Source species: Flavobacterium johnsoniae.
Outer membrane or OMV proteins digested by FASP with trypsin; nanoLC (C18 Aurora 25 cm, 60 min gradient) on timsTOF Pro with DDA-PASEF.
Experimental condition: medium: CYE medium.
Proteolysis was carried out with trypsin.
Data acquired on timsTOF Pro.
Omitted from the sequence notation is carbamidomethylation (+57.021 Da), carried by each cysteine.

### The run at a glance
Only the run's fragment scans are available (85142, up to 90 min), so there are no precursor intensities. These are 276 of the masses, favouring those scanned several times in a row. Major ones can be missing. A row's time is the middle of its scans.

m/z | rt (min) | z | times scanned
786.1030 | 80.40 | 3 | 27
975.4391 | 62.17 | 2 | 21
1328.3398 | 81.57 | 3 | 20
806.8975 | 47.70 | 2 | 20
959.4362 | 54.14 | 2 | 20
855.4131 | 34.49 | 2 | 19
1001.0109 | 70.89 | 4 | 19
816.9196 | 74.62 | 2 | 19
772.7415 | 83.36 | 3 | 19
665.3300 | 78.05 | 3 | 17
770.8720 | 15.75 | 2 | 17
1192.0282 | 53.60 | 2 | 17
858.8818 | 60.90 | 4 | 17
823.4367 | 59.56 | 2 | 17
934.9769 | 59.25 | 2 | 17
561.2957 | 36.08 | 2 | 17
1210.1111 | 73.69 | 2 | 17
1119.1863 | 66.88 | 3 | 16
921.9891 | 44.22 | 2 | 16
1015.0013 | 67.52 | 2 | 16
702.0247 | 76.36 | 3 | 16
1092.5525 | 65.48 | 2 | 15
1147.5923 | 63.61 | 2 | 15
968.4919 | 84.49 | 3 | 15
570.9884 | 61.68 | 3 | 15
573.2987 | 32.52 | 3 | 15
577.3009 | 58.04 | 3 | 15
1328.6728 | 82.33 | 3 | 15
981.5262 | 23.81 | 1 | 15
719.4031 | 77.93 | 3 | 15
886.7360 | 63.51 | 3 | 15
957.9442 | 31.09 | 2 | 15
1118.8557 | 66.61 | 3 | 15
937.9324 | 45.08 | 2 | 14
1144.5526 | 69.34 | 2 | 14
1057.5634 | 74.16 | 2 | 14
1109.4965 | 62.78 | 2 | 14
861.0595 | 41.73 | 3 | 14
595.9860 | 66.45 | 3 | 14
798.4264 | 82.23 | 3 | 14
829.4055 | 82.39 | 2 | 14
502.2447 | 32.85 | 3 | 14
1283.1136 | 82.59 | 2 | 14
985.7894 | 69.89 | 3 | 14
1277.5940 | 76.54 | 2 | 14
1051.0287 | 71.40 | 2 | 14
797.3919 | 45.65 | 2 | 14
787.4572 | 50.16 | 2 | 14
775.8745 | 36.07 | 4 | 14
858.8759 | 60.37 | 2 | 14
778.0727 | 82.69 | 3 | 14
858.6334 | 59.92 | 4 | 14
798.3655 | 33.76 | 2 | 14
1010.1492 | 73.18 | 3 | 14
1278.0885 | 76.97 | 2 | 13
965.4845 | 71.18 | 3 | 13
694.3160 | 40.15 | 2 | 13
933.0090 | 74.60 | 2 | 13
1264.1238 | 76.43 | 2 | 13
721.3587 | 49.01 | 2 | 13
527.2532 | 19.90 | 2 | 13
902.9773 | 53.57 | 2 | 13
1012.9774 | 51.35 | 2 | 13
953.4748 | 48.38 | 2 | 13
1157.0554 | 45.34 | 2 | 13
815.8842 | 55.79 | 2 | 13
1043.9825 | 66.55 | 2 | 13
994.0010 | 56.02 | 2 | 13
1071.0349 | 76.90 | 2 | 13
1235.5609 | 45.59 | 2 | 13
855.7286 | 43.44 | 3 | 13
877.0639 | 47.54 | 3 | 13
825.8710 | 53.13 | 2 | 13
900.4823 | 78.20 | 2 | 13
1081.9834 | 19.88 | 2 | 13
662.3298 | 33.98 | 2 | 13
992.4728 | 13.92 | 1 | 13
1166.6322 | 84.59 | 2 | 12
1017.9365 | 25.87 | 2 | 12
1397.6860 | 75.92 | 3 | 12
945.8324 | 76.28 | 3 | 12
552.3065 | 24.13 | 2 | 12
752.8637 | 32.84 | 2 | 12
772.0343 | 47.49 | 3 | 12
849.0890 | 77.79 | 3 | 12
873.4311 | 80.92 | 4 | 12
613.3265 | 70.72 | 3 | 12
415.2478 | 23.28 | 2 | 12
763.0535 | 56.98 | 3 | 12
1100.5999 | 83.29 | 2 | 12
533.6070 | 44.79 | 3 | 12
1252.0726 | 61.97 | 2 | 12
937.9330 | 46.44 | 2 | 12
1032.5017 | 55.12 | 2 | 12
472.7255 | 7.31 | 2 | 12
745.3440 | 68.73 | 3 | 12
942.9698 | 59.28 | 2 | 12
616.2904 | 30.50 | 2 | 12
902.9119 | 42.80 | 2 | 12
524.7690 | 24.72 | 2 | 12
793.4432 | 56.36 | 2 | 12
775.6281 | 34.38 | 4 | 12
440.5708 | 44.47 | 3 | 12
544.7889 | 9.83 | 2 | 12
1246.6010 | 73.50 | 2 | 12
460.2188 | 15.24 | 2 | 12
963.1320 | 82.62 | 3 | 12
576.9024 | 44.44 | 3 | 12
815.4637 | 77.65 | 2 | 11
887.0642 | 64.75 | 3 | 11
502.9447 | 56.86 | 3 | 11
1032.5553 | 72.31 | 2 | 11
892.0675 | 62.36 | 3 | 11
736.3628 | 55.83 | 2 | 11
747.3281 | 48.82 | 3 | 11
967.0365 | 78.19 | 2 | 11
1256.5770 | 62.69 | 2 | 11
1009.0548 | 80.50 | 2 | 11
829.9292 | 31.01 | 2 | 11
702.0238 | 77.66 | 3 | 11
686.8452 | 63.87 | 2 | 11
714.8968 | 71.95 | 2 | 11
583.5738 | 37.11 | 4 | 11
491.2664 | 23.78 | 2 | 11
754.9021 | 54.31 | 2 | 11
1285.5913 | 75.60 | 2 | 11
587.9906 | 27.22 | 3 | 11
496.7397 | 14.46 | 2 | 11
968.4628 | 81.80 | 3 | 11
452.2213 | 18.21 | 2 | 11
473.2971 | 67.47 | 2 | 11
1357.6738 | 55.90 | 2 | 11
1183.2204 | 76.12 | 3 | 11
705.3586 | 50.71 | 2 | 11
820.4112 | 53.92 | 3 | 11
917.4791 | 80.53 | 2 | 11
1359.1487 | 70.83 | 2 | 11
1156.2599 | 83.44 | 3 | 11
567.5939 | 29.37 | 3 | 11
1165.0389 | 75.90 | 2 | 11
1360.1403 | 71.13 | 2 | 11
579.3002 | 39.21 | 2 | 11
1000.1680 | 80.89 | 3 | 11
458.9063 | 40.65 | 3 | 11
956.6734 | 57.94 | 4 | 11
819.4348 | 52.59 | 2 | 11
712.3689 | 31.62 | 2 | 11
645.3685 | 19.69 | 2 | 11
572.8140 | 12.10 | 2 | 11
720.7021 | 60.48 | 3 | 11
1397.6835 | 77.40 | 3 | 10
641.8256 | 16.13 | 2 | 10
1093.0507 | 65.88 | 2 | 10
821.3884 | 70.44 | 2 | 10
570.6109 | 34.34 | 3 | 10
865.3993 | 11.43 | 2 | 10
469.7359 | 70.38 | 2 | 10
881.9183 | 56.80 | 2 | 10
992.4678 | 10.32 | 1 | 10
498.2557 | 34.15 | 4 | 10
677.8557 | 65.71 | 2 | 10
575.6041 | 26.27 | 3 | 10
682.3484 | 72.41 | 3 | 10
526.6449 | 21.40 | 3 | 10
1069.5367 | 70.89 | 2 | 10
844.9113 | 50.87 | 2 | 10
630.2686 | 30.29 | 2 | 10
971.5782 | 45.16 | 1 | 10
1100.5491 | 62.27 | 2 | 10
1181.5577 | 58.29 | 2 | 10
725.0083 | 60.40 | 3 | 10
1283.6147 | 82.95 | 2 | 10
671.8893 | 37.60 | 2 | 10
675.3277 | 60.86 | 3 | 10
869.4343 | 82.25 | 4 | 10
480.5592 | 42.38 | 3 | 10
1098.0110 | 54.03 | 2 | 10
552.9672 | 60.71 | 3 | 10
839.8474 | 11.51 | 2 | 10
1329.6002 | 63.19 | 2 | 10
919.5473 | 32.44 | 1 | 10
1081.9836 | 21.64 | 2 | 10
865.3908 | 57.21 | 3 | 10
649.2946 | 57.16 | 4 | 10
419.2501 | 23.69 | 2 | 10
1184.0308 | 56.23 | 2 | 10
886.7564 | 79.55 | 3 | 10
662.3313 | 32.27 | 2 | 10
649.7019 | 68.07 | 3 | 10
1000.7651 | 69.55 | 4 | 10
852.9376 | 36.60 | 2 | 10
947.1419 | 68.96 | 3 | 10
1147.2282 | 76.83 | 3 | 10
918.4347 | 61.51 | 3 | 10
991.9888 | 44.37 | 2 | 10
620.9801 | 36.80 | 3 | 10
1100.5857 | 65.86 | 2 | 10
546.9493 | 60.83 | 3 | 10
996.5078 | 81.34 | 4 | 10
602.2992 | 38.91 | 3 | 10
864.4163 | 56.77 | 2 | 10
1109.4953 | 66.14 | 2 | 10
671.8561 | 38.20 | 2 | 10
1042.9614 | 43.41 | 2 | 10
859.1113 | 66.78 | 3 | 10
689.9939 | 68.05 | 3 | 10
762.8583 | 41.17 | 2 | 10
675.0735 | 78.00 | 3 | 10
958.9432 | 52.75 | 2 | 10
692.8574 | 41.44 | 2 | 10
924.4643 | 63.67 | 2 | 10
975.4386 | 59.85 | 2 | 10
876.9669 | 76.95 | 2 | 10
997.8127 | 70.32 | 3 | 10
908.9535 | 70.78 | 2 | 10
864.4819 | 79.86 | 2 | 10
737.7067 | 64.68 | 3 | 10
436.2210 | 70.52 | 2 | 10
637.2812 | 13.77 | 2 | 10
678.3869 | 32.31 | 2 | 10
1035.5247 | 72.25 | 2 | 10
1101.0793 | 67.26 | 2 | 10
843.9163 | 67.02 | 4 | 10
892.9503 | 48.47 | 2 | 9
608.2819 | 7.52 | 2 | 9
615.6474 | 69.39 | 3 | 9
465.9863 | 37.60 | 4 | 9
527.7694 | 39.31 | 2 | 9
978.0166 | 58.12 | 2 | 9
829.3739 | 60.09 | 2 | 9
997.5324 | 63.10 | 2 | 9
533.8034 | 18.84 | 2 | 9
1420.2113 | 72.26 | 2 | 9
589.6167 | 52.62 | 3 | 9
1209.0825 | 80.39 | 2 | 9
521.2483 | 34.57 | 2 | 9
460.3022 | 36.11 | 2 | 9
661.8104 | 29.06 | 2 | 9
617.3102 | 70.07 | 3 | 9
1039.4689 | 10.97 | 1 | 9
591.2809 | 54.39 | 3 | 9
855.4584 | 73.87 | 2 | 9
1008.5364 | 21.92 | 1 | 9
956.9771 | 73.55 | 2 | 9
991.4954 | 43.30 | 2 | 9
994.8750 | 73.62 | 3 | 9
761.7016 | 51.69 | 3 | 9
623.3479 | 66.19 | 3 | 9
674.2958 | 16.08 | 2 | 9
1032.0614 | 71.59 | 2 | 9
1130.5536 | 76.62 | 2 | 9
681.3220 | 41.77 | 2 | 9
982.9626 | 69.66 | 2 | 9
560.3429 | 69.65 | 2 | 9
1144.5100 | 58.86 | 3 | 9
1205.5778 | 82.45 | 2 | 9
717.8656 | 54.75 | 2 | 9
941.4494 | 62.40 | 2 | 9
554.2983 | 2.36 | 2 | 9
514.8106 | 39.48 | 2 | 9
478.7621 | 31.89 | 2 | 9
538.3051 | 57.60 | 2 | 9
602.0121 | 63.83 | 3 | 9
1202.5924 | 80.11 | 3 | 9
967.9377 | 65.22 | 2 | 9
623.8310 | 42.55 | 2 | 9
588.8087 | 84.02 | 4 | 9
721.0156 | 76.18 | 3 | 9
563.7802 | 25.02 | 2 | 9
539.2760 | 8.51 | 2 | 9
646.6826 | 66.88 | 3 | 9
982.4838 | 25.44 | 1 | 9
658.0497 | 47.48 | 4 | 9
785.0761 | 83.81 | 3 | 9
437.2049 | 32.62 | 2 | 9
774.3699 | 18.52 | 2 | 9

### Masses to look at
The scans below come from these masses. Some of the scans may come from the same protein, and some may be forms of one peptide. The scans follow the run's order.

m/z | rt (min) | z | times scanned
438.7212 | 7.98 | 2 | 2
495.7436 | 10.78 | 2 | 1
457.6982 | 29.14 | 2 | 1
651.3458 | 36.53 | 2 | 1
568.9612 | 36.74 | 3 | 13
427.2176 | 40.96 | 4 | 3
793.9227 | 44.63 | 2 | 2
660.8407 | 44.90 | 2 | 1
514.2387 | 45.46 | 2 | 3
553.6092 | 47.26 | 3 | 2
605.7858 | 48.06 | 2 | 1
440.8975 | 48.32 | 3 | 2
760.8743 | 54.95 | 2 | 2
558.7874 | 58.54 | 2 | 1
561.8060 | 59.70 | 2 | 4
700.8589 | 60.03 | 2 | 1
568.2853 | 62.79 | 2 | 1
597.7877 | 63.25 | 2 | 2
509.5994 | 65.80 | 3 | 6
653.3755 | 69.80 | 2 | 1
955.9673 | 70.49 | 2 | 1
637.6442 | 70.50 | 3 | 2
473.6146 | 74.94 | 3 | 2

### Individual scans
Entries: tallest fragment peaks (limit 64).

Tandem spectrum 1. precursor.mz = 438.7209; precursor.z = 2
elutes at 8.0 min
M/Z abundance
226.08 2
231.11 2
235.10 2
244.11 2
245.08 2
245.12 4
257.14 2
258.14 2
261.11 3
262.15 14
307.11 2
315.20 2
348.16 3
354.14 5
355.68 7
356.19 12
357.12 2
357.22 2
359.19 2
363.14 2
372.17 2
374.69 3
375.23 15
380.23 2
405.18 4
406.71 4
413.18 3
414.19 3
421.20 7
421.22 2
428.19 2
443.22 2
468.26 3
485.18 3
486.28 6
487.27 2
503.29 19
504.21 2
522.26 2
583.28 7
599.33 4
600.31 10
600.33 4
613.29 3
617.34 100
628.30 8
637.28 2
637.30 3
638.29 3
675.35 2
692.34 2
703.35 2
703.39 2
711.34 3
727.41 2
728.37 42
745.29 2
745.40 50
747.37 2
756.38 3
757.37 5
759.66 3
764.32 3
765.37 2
Peak assignments:
617.34: y5
745.40: y6
728.37: y6-17
503.29: y4
375.23: y3
262.15: y2
356.19: int(NQI)
600.31: y5-17
486.28: y4-17
245.12: y2-17
599.33: y5-18
485.18: b4-17
357.22: y3-18
443.22: int(NQIS)
357.12: b3-17
Candidate: MQNQISR (confidence 99%)
Protein: Porin (Fjoh_1779, A5FJ03)

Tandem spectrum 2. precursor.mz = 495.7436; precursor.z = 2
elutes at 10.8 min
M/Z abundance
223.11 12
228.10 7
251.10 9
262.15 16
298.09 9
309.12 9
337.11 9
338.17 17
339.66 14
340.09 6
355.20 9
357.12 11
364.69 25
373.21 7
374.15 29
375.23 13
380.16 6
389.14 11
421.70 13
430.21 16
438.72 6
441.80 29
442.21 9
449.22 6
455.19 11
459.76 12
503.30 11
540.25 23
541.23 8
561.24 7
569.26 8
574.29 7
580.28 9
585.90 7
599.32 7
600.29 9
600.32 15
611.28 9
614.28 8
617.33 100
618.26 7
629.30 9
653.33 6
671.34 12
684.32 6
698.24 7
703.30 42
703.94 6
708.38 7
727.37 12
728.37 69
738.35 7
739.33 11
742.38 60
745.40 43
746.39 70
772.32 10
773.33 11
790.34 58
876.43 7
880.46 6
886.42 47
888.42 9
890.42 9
Against scan 1, the neutral mass is about 114.05 Da heavier. The peaks in common include that scan's y2, y3, y4, y5 and y6.
Peak assignments:
617.33: y5
728.37: y6-17
745.40: y6
374.15: b3
364.69: y6-17(2+)
262.15: y2
430.21: y7-17(2+)
600.32: y5-17
375.23: y3
727.37: y6-18
503.30: y4
357.12: b3-17
373.21: y6(2+)
876.43: y7
599.32: y5-18
438.72: y7(2+)
Candidate: NMQNQISR (confidence 99%)
Protein: Porin (Fjoh_1779, A5FJ03)

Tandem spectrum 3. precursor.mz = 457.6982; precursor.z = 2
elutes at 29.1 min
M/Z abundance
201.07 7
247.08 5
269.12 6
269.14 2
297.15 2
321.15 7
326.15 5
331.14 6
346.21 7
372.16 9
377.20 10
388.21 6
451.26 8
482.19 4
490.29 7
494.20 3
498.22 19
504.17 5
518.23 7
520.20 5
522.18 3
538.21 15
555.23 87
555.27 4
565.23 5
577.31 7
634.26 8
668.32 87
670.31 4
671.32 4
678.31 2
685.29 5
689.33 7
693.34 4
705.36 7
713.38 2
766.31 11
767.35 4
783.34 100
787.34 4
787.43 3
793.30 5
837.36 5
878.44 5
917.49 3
Peak assignments:
783.34: y6
668.32: y5
555.23: y4
498.22: y3
538.21: y4-17
766.31: y6-17
331.14: int(IGC)
326.15: y5-17(2+)
247.08: b2
494.20: int(IGCY)
Candidate: MDIGCYR (confidence 98%)
Protein: Small ribosomal subunit protein uS13 (rpsM, A5FN18)

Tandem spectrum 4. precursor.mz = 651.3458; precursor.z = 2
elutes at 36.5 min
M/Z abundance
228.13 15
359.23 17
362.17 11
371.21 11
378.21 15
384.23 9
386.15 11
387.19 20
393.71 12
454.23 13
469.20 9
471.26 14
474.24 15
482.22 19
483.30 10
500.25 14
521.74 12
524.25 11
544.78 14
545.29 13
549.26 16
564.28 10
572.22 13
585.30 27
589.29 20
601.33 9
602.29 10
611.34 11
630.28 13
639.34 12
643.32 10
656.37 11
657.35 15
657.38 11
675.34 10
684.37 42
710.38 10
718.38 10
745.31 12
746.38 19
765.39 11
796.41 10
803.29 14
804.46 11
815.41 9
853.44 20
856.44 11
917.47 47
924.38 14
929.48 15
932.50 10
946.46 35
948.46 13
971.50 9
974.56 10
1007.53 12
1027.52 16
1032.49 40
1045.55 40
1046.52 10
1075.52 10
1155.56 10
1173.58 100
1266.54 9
Peak assignments: nothing assigned
Candidate: no peptide assigned

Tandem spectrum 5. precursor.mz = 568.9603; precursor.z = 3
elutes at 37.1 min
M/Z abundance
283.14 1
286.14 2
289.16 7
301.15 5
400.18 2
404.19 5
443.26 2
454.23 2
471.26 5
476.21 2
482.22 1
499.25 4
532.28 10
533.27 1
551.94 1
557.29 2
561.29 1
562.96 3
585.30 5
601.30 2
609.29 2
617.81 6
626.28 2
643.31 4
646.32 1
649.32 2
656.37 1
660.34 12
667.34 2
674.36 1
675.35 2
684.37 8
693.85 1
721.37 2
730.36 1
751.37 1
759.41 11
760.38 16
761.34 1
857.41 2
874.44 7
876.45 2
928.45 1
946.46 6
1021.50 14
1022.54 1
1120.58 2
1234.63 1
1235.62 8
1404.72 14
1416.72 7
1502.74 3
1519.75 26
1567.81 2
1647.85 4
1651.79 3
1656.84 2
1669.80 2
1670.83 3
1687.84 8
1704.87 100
Peak assignments:
1704.87: p
1519.75: y13
760.38: y13(2+)
1404.72: y12
1021.50: y8
660.34: y5
759.41: y6
532.28: y4
684.37: b7
289.16: y2
1416.72: b13
874.44: y7
617.81: y10(2+)
946.46: b9
471.26: b5
585.30: b6
404.19: y3
301.15: b3
643.31: y5-17
1647.85: y14
1502.74: y13-17
562.96: p-18(3+)
400.18: int(DGIN)
1120.58: y9
857.41: y7-17
454.23: b5-17
443.26: a5
667.34: b7-17
609.29: y10-17(2+)
476.21: int(NVFD)
286.14: int(DGI)
656.37: a7
693.85: y12-18(2+)
751.37: y13-18(2+)
674.36: y11(2+)
928.45: b9-18
1234.63: y10
283.14: b3-18
Candidate: GKDGINVFDVQKDNR (confidence 99%)
Protein: Porin (Fjoh_1779, A5FJ03)

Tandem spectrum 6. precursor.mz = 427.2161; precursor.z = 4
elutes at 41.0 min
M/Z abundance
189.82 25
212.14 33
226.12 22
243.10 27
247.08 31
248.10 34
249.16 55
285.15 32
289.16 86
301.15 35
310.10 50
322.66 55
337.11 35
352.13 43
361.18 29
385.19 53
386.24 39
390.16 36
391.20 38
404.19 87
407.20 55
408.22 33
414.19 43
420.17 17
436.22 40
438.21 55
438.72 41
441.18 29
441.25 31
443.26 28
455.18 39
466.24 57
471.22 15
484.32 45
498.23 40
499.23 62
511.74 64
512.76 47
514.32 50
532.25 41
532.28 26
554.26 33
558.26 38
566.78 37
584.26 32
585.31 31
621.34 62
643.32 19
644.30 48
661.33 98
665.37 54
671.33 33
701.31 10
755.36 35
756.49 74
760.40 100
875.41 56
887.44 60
Relative to scan 5, the neutral mass is about 0.98 Da heavier. The peaks in common include scan 5's b3, b6, y2, y3 and y4. Shifted by that mass: scan 5's y5 to 661.33, y6 to 760.40, y7 to 875.41.
Peak assignments:
760.40: y6
661.33: y5
404.19: y3
289.16: y2
511.74: y8(2+)
875.41: y7
438.21: y7(2+)
644.30: y5-17
301.15: b3
585.31: b6
532.28: y4
643.32: y5-18
Candidate: GKDGINVFDVQ(+0.98)KDNR (confidence 99%)
Protein: Porin (Fjoh_1779, A5FJ03)

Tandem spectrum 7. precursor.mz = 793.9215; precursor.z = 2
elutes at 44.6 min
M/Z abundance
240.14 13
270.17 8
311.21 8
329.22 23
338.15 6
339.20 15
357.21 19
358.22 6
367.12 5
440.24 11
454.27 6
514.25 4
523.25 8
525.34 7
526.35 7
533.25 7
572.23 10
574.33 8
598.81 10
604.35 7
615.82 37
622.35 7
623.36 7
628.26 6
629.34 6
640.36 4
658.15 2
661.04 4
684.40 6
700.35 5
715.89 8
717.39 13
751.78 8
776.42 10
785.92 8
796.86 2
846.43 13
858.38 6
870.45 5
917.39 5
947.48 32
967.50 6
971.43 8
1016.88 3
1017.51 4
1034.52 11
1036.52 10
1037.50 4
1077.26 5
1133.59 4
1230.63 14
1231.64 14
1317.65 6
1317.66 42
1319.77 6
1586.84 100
Peak assignments:
1586.84: p
1317.66: y13
615.82: y12(2+)
947.48: y9
329.22: a4
357.21: b4
339.20: b4-18
1230.63: y12
1231.64: y12 iso1
846.43: y8
717.39: y7
1034.52: y10
715.89: y14(2+)
622.35: b7-18
454.27: b5
700.35: y7-17
870.45: b9
514.25: int(PVSTE)
640.36: b7
1133.59: y11
Candidate: VGISPVSTENASANIK (confidence 99%)
Protein: a variant or close relative of Sugar hydrolase (BKM63_18905, A0A1J7C5G6)

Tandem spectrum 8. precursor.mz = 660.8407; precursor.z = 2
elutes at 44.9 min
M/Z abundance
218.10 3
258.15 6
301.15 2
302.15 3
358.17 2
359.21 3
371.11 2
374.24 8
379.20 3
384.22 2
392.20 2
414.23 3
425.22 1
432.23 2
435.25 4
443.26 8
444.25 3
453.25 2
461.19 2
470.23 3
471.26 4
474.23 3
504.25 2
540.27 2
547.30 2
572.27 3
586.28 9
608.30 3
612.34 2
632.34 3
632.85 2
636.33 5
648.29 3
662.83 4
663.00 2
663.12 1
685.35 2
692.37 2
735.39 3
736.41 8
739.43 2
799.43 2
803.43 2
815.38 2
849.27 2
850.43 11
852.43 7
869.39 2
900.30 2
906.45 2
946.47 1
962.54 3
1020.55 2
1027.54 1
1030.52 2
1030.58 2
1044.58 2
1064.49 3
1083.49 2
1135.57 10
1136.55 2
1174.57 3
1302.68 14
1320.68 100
Relative to scan 5, the neutral mass is about 384.19 Da lighter. Recurring here: scan 5's b3 and b5. Moved by the same mass: scan 5's y10 to 850.43 (y7 here), y12 to 1020.55 (y9 here), y13 to 1135.57 (y10 here).
Peak assignments:
1320.68: p
850.43: y7
1135.57: y10
586.28: b6
443.26: a5
374.24: y3
258.15: y2-17
636.33: y5
471.26: b5
632.34: y11(2+)
1174.57: b11
474.23: b9(2+)
815.38: b8-17
358.17: b4
453.25: b5-18
301.15: b3
1020.55: y9
685.35: b7
Candidate: GKDGIN(+0.98)VFDVQK (confidence 99%)
Protein: Porin (Fjoh_1779, A5FJ03)

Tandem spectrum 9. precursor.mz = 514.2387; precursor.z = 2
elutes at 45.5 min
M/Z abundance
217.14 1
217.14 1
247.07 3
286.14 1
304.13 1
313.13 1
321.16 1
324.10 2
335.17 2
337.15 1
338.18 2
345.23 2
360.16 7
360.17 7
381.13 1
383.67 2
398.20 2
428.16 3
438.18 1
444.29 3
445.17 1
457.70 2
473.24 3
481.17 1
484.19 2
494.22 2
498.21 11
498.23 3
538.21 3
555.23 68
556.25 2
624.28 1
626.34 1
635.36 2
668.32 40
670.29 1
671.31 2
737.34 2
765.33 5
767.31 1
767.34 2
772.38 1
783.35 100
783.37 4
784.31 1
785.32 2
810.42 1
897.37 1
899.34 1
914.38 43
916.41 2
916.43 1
Against scan 3, this peptide measures about 113.08 Da heavier. Shared peaks include scan 3's y3, y4, y5 and y6. Moved by the same mass: that scan's b2 to 360.16 (b3 here).
Peak assignments:
783.35: y6
555.23: y4
914.38: y7
668.32: y5
498.21: y3
360.16: b3
765.33: y6-18
538.21: y4-17
247.07: int(MD)
473.24: b4
338.18: y2
324.10: int(CY)
457.70: y7(2+)
897.37: y7-17
286.14: int(DIG)
217.14: a2
321.16: y2-17
Candidate: LMDIGCYR (confidence 99%)
Protein: Small ribosomal subunit protein uS13 (rpsM, A5FN18)

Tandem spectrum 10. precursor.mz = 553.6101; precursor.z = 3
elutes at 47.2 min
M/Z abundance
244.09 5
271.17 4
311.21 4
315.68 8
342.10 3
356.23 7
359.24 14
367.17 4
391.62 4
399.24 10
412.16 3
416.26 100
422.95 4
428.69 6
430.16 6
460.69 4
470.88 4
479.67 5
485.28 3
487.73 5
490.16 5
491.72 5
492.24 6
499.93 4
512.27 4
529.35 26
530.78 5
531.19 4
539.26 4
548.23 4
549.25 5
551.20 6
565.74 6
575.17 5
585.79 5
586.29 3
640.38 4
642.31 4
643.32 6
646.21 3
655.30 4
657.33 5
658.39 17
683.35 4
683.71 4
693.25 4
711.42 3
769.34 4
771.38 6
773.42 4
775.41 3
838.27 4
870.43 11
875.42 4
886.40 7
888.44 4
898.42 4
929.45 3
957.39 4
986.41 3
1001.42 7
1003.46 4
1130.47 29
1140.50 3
Peak assignments:
416.26: y4
1130.47: b9
529.35: y5
658.39: y6
359.24: y3
870.43: y8-18
399.24: y4-17
1001.42: b8
356.23: b3
886.40: b7
771.38: b6
565.74: b9(2+)
657.33: b5
888.44: y8
640.38: y6-18
271.17: y2-17
531.19: int(DWND)
773.42: y7
Candidate: KVQDWNDDEIGAIR (confidence 99%)
Protein: Small ribosomal subunit protein uS13 (rpsM, A5FN18)

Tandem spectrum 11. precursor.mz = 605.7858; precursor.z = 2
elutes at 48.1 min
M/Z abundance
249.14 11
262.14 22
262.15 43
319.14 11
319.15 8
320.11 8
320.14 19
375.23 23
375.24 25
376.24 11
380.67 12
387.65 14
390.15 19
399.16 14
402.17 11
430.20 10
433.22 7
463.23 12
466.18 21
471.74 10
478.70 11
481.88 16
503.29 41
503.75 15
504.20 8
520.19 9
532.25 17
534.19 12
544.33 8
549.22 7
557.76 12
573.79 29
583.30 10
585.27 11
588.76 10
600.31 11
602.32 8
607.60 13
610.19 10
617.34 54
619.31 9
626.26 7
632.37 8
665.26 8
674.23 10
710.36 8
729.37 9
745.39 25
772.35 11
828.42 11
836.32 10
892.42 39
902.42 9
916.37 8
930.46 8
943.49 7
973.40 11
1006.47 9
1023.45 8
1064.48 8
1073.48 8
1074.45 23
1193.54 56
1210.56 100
Compared with scan 2, the neutral mass is about 220.08 Da heavier. Recurring here: that scan's y2, y3, y4, y5 and y6.
Peak assignments:
1210.56: p
617.34: y5
262.15: y2
503.29: y4
892.42: y7
573.79: p-64(2+)
375.24: y3
745.39: y6
466.18: b4
390.15: int(NM(+15.99)Q)
532.25: y9(2+)
503.75: y8(2+)
600.31: y5-17
319.14: b3
471.74: y8-64(2+)
836.32: b7
1006.47: y8
Candidate: FGNM(+15.99)QNQISR (confidence 99%)
Protein: Porin (Fjoh_1779, A5FJ03)

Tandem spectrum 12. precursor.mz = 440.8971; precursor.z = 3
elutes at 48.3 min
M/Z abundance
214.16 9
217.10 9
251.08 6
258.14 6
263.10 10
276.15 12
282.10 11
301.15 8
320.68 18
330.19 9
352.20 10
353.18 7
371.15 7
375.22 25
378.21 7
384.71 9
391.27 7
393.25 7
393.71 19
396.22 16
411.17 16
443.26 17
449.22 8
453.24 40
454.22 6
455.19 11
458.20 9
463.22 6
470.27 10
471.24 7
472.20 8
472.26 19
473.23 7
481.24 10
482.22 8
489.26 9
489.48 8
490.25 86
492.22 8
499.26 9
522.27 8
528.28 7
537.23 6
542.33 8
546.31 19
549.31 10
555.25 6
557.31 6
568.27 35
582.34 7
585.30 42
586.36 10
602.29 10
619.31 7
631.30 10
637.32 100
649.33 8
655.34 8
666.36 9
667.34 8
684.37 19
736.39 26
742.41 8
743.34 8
Against scan 6, the neutral mass is about 385.17 Da lighter. Shared peaks include scan 6's b3 and b6. Shifted by that mass: scan 6's y6 to 375.22 (y3 here), y7 to 490.25 (y4 here).
Peak assignments:
637.32: y5
490.25: y4
585.30: b6
453.24: b5-18
568.27: y10(2+)
736.39: y6
375.22: y3
684.37: b7
263.10: int(FD)
666.36: b7-18
667.34: b7-17
301.15: b3
619.31: y5-18
473.23: y4-17
258.14: y2-18
557.31: a6
Candidate: GKDGINVFDVQ(+0.98)K (confidence 98%)
Protein: Porin (Fjoh_1779, A5FJ03)

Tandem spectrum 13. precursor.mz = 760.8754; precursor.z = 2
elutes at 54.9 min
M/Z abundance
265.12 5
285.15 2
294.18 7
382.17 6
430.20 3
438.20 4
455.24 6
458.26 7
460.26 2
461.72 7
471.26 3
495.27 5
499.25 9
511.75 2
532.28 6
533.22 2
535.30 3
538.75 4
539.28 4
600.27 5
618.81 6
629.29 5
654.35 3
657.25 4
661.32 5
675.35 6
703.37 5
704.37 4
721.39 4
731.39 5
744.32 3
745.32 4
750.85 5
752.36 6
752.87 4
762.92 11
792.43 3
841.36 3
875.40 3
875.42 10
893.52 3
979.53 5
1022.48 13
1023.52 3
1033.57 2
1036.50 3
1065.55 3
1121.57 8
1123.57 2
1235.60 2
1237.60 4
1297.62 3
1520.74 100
Against scan 6, this peptide measures about 185.10 Da lighter. Recurring here: scan 6's y4, y5, y7 and y8(2+).
Peak assignments:
1520.74: p
1022.48: y8
875.42: y7
499.25: b5
1121.57: y9
382.17: b4-18
532.28: y4
752.36: p-17(2+)
629.29: b6-17
661.32: y5
744.32: b7-17
285.15: int(GIN)
511.75: y8(2+)
1235.60: y10
Candidate: DGINVFDVQ(+0.98)KDNR (confidence 95%)
Protein: Porin (Fjoh_1779, A5FJ03)

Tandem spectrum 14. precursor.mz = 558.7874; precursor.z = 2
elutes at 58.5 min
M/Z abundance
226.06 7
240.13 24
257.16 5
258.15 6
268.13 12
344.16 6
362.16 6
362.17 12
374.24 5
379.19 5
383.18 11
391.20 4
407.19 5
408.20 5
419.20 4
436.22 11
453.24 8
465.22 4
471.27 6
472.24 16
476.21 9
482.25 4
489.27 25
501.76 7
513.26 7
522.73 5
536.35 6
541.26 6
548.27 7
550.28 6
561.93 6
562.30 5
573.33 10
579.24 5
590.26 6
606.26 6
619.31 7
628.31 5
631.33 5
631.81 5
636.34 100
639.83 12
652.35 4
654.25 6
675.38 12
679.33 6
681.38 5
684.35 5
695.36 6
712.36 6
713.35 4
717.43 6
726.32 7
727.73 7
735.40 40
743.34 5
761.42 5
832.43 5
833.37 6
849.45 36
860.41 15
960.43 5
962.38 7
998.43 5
Peak assignments:
636.34: y5
735.40: y6
849.45: y7
489.27: y4
240.13: a3
472.24: y4-17
362.17: int(VFD)
268.13: b3
476.21: int(NVFD)
258.15: y2-17
743.34: b7
374.24: y3
628.31: b6
832.43: y7-17
Candidate: D(-18.01)GINVFDVQK (confidence 85%)
Protein: Porin (Fjoh_1779, A5FJ03)

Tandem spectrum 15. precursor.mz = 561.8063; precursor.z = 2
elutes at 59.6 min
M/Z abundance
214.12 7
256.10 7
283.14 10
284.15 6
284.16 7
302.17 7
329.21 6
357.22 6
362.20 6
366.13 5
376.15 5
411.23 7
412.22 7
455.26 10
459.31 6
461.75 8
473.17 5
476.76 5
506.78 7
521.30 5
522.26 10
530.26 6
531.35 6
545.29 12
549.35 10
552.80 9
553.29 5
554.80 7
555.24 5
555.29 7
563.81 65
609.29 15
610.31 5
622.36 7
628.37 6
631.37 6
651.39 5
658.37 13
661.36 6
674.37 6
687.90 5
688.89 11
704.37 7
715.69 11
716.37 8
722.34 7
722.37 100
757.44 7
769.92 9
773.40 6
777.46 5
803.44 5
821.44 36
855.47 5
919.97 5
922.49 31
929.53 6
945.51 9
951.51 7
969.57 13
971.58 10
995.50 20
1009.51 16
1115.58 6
Peak assignments:
722.37: y6
821.44: y7
922.49: y8
1009.51: y9
609.29: y5
658.37: y6-64
545.29: y5-64
522.26: y4
552.80: p-18(2+)
461.75: y8(2+)
411.23: y7(2+)
302.17: b3
284.16: b3-18
704.37: y6-18
357.22: y3-18
553.29: p-17(2+)
803.44: y7-18
376.15: int(M(+15.99)ID)
Candidate: LSTVISM(+15.99)IDK (confidence 99%)
Protein: Small ribosomal subunit protein bS20 (rpsT, A5FA35)

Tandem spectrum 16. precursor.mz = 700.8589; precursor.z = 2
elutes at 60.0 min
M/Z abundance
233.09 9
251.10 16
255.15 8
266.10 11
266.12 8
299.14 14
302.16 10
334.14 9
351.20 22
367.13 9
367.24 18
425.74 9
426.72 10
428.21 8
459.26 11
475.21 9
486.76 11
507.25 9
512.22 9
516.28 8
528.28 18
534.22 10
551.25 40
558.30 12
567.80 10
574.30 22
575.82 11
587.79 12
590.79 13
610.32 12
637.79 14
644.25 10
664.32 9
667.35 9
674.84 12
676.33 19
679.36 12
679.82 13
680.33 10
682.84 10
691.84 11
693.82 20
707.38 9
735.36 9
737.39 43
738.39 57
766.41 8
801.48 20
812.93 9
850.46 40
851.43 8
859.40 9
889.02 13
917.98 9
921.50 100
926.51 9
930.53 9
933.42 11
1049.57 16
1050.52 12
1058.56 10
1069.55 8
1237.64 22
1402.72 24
Peak assignments:
921.50: y9
737.39: y7
551.25: b5
850.46: y8
351.20: y3
1237.64: y12
1049.57: y10
251.10: b2
610.32: y12-18(2+)
1050.52: b10
575.82: y11(2+)
933.42: b9-18
691.84: p-18(2+)
534.22: b5-17
425.74: y8(2+)
233.09: b2-18
735.36: b7
334.14: b3-18
664.32: b6
516.28: y10-18(2+)
Candidate: YSTQAIAESVGFK (confidence 99%)
Protein: Helix-turn-helix domain-containing protein (SAMN05444388_101657, A0A1M5H1C5)

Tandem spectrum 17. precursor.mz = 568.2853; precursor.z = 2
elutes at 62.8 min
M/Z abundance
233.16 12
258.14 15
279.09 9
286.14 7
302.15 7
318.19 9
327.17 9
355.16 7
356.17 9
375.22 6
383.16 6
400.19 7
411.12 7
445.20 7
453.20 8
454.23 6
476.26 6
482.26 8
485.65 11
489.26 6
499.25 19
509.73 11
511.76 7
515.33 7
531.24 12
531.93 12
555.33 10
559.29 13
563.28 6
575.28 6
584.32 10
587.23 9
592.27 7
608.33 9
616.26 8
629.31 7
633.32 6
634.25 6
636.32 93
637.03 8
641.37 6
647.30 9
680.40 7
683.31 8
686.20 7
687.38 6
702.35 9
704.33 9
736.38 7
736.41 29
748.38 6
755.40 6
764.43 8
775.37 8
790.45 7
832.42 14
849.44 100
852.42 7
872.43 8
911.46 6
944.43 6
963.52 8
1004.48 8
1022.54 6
Peak assignments:
849.44: y7
499.25: b5
258.14: a3
832.42: y7-17
286.14: b3
489.26: y4
383.16: b4-17
Candidate: DGINVFDVQK isolated at M+1 (confidence 45%); else DGINVFDVQ(+0.98)K (confidence 10%)
Deamidation and a 13C precursor both add about 1 Da.
Protein: Porin (Fjoh_1779, A5FJ03), if the peptide is right

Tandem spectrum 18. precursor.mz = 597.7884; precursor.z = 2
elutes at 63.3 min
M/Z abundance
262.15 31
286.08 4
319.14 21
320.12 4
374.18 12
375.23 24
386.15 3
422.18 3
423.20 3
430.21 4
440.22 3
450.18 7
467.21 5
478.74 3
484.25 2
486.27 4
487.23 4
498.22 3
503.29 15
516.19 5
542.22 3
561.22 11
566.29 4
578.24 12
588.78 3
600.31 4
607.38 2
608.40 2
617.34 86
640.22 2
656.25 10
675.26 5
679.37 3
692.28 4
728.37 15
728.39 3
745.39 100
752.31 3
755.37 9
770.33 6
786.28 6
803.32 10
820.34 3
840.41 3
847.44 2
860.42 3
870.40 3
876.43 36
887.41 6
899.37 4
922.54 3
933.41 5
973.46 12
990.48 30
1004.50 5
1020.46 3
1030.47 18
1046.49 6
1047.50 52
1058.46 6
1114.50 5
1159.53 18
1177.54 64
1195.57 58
Against scan 11, the neutral mass is about 15.99 Da lighter. Recurring here: scan 11's b3, y2, y3, y4, y5 and y6. Shifted by that mass: that scan's b4 to 450.18, y7 to 876.43, y8 to 990.48.
Peak assignments:
745.39: y6
617.34: y5
1047.50: y9
876.43: y7
262.15: y2
990.48: y8
375.23: y3
319.14: b3
1030.47: y9-17
503.29: y4
728.37: y6-17
578.24: b5
973.46: y8-17
803.32: b7-17
450.18: b4
675.26: b6-17
487.23: y8-17(2+)
430.21: y7-17(2+)
692.28: b6
600.31: y5-17
486.27: y4-17
422.18: a4
588.78: p-18(2+)
820.34: b7
1020.46: b9
484.25: int(QNQI)
Candidate: FGNMQNQISR (confidence 99%)
Protein: Porin (Fjoh_1779, A5FJ03)

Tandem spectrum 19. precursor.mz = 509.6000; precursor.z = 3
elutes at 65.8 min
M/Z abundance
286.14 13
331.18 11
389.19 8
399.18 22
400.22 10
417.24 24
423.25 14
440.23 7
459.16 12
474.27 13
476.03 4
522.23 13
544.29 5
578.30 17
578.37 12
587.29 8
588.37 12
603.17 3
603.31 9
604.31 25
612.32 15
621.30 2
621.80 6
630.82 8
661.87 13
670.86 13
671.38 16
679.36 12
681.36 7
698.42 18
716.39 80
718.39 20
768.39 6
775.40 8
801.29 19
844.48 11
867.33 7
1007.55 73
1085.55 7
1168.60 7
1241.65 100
Peak assignments:
1241.65: y10
716.39: y6
1007.55: y8
417.24: y3
612.32: y10-18(2+)
286.14: b3
474.27: y4
670.86: y11(2+)
844.48: y7
400.22: y3-17
603.31: y5
Candidate: DAVSFYKIEGELR (confidence 99%)
Protein: Small ribosomal subunit protein uS13 (rpsM, A5FN18)

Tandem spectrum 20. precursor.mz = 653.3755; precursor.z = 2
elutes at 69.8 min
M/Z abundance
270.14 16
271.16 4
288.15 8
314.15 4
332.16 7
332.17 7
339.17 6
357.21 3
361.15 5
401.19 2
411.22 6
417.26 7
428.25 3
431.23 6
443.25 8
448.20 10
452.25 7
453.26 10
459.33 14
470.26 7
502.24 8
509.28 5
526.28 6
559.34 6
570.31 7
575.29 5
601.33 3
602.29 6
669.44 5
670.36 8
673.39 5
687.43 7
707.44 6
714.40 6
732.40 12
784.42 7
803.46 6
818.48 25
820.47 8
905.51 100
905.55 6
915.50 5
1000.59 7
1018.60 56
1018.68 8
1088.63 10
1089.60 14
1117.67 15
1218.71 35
Peak assignments:
905.51: y8
1018.60: y9
1218.71: y11
818.48: y7
270.14: b3-18
1117.67: y10
459.33: y4
732.40: b7
453.26: y8(2+)
288.15: b3
470.26: b5-18
687.43: y6
1000.59: y9-18
559.34: y10(2+)
431.23: int(VISM)
714.40: b7-18
669.44: y6-18
357.21: int(IDK)
Candidate: STVISMIDKLAK (confidence 99%)
Protein: Small ribosomal subunit protein bS20 (rpsT, A5FA35)

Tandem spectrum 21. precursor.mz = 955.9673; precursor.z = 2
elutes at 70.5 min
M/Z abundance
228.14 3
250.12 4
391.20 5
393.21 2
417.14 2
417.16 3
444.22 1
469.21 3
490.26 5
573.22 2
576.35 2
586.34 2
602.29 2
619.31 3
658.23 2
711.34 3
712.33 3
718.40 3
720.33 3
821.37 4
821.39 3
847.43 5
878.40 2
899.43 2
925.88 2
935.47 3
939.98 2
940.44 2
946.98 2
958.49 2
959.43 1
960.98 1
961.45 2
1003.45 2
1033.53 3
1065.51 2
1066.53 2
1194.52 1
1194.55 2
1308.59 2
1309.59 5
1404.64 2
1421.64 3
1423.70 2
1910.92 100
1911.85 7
Peak assignments:
1910.92: p
490.26: b4
391.20: b3
821.37: y6
228.14: b2
469.21: y3
720.33: y5
711.34: y11(2+)
946.98: p-18(2+)
899.43: y14(2+)
1065.51: y8
1308.59: y10
1194.55: y9
1404.64: y11-17
Candidate: INYVINEMITNHMYR (confidence 99%)
Protein: Helix-turn-helix domain-containing protein (SAMN05444388_101657, A0A1M5H1C5)

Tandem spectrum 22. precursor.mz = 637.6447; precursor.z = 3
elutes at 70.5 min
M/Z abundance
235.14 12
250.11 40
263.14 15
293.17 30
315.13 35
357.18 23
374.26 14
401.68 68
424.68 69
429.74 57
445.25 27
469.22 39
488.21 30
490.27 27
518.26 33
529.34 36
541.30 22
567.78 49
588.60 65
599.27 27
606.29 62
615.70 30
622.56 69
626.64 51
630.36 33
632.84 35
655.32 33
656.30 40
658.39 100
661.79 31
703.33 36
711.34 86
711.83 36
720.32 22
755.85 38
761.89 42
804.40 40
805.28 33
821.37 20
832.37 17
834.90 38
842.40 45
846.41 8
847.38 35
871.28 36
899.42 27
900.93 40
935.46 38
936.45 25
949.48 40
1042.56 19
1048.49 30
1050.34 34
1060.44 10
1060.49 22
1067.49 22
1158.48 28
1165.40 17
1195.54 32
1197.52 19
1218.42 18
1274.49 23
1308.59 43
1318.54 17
Same neutral mass as scan 21, in a different charge state and at about the same time. Shared peaks include scan 21's b4, y3, y5, y6, y10, y11(2+) and y14(2+).
Peak assignments:
711.34: y11(2+)
606.29: y4
842.40: y13(2+)
1308.59: y10
469.22: y3
1048.49: y8-17
490.27: b4
899.42: y14(2+)
720.32: y5
821.37: y6
Candidate: INYVINEMITNHMYR (confidence 99%)
Protein: Helix-turn-helix domain-containing protein (SAMN05444388_101657, A0A1M5H1C5)

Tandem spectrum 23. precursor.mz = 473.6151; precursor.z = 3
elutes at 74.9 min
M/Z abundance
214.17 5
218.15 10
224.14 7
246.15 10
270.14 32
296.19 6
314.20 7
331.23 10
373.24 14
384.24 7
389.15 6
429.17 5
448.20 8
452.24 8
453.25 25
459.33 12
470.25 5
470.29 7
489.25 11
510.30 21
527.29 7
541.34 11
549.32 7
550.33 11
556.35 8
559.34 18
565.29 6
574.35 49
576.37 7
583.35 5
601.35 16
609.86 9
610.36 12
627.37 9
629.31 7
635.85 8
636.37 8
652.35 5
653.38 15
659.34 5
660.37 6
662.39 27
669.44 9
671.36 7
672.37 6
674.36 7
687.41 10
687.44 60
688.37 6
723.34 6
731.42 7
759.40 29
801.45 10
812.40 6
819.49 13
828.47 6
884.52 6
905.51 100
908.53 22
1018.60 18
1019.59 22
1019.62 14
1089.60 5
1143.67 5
Compared with scan 20, this peptide measures about 113.09 Da heavier. Recurring here: scan 20's y4, y6, y8, y8(2+), y9 and y10(2+).
Peak assignments:
905.51: y8
687.44: y6
574.35: y5
453.25: y8(2+)
1019.59: y9 iso1
1018.60: y9
559.34: y10(2+)
601.35: b6
653.38: y12(2+)
459.33: y4
610.36: y11(2+) iso1
550.33: y10-18(2+)
218.15: y2
331.23: y3
801.45: y7-17
609.86: y11(2+)
669.44: y6-18
556.35: y5-18
314.20: y3-17
583.35: b6-18
Candidate: LSTVISMIDKLAK (confidence 99%)
Protein: Small ribosomal subunit protein bS20 (rpsT, A5FA35)

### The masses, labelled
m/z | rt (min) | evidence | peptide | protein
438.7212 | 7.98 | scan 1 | MQNQISR | Porin (A5FJ03)
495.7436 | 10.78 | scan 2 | NMQNQISR | Porin (A5FJ03)
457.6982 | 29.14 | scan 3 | MDIGCYR | rpsM
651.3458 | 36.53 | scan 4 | no label | -
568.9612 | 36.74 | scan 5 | GKDGINVFDVQKDNR | Porin (A5FJ03)
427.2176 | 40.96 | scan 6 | GKDGINVFDVQ(+0.98)KDNR | Porin (A5FJ03)
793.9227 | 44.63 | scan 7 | VGISPVSTENASANIK | a variant or close relative of Sugar hydrolase (A0A1J7C5G6)
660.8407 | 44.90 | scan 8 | GKDGIN(+0.98)VFDVQK | Porin (A5FJ03)
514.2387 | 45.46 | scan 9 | LMDIGCYR | rpsM
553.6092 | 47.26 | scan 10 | KVQDWNDDEIGAIR | rpsM
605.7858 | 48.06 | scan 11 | FGNM(+15.99)QNQISR | Porin (A5FJ03)
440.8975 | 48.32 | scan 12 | GKDGINVFDVQ(+0.98)K | Porin (A5FJ03)
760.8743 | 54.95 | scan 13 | DGINVFDVQ(+0.98)KDNR | Porin (A5FJ03)
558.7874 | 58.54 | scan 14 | D(-18.01)GINVFDVQK | Porin (A5FJ03)
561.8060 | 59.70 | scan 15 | LSTVISM(+15.99)IDK | rpsT
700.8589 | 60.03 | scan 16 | YSTQAIAESVGFK | Helix-turn-helix domain-containing protein (A0A1M5H1C5)
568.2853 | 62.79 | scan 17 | DGINVFDVQK isolated at M+1 (only a guess) | Porin (A5FJ03), if the peptide is right
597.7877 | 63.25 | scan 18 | FGNMQNQISR | Porin (A5FJ03)
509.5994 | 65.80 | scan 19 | DAVSFYKIEGELR | rpsM
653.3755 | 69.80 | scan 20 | STVISMIDKLAK | rpsT
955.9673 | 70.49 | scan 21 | INYVINEMITNHMYR | Helix-turn-helix domain-containing protein (A0A1M5H1C5)
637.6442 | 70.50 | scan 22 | INYVINEMITNHMYR | Helix-turn-helix domain-containing protein (A0A1M5H1C5)
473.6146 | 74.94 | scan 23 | LSTVISMIDKLAK | rpsT

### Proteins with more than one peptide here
- Scans 1, 2, 5, 6, 8, 11, 12, 13, 14 and 18: 7 peptides of Porin (Fjoh_1779, A5FJ03). These scans cover residues 23-47 of its 483 residues. Scan 17 may belong here too.
- Scans 3, 9, 10 and 19: 4 peptides of Small ribosomal subunit protein uS13 (rpsM, A5FN18). These scans cover residues 44-70 and 80-87 of its 124 residues.
- Scans 15, 20 and 23: 3 peptides of Small ribosomal subunit protein bS20 (rpsT, A5FA35). These scans cover residues 48-60 of its 83 residues.
- Scans 16, 21 and 22: 2 peptides of Helix-turn-helix domain-containing protein (SAMN05444388_101657, A0A1M5H1C5). These scans cover residues 533-547 and 549-561 of its 585 residues.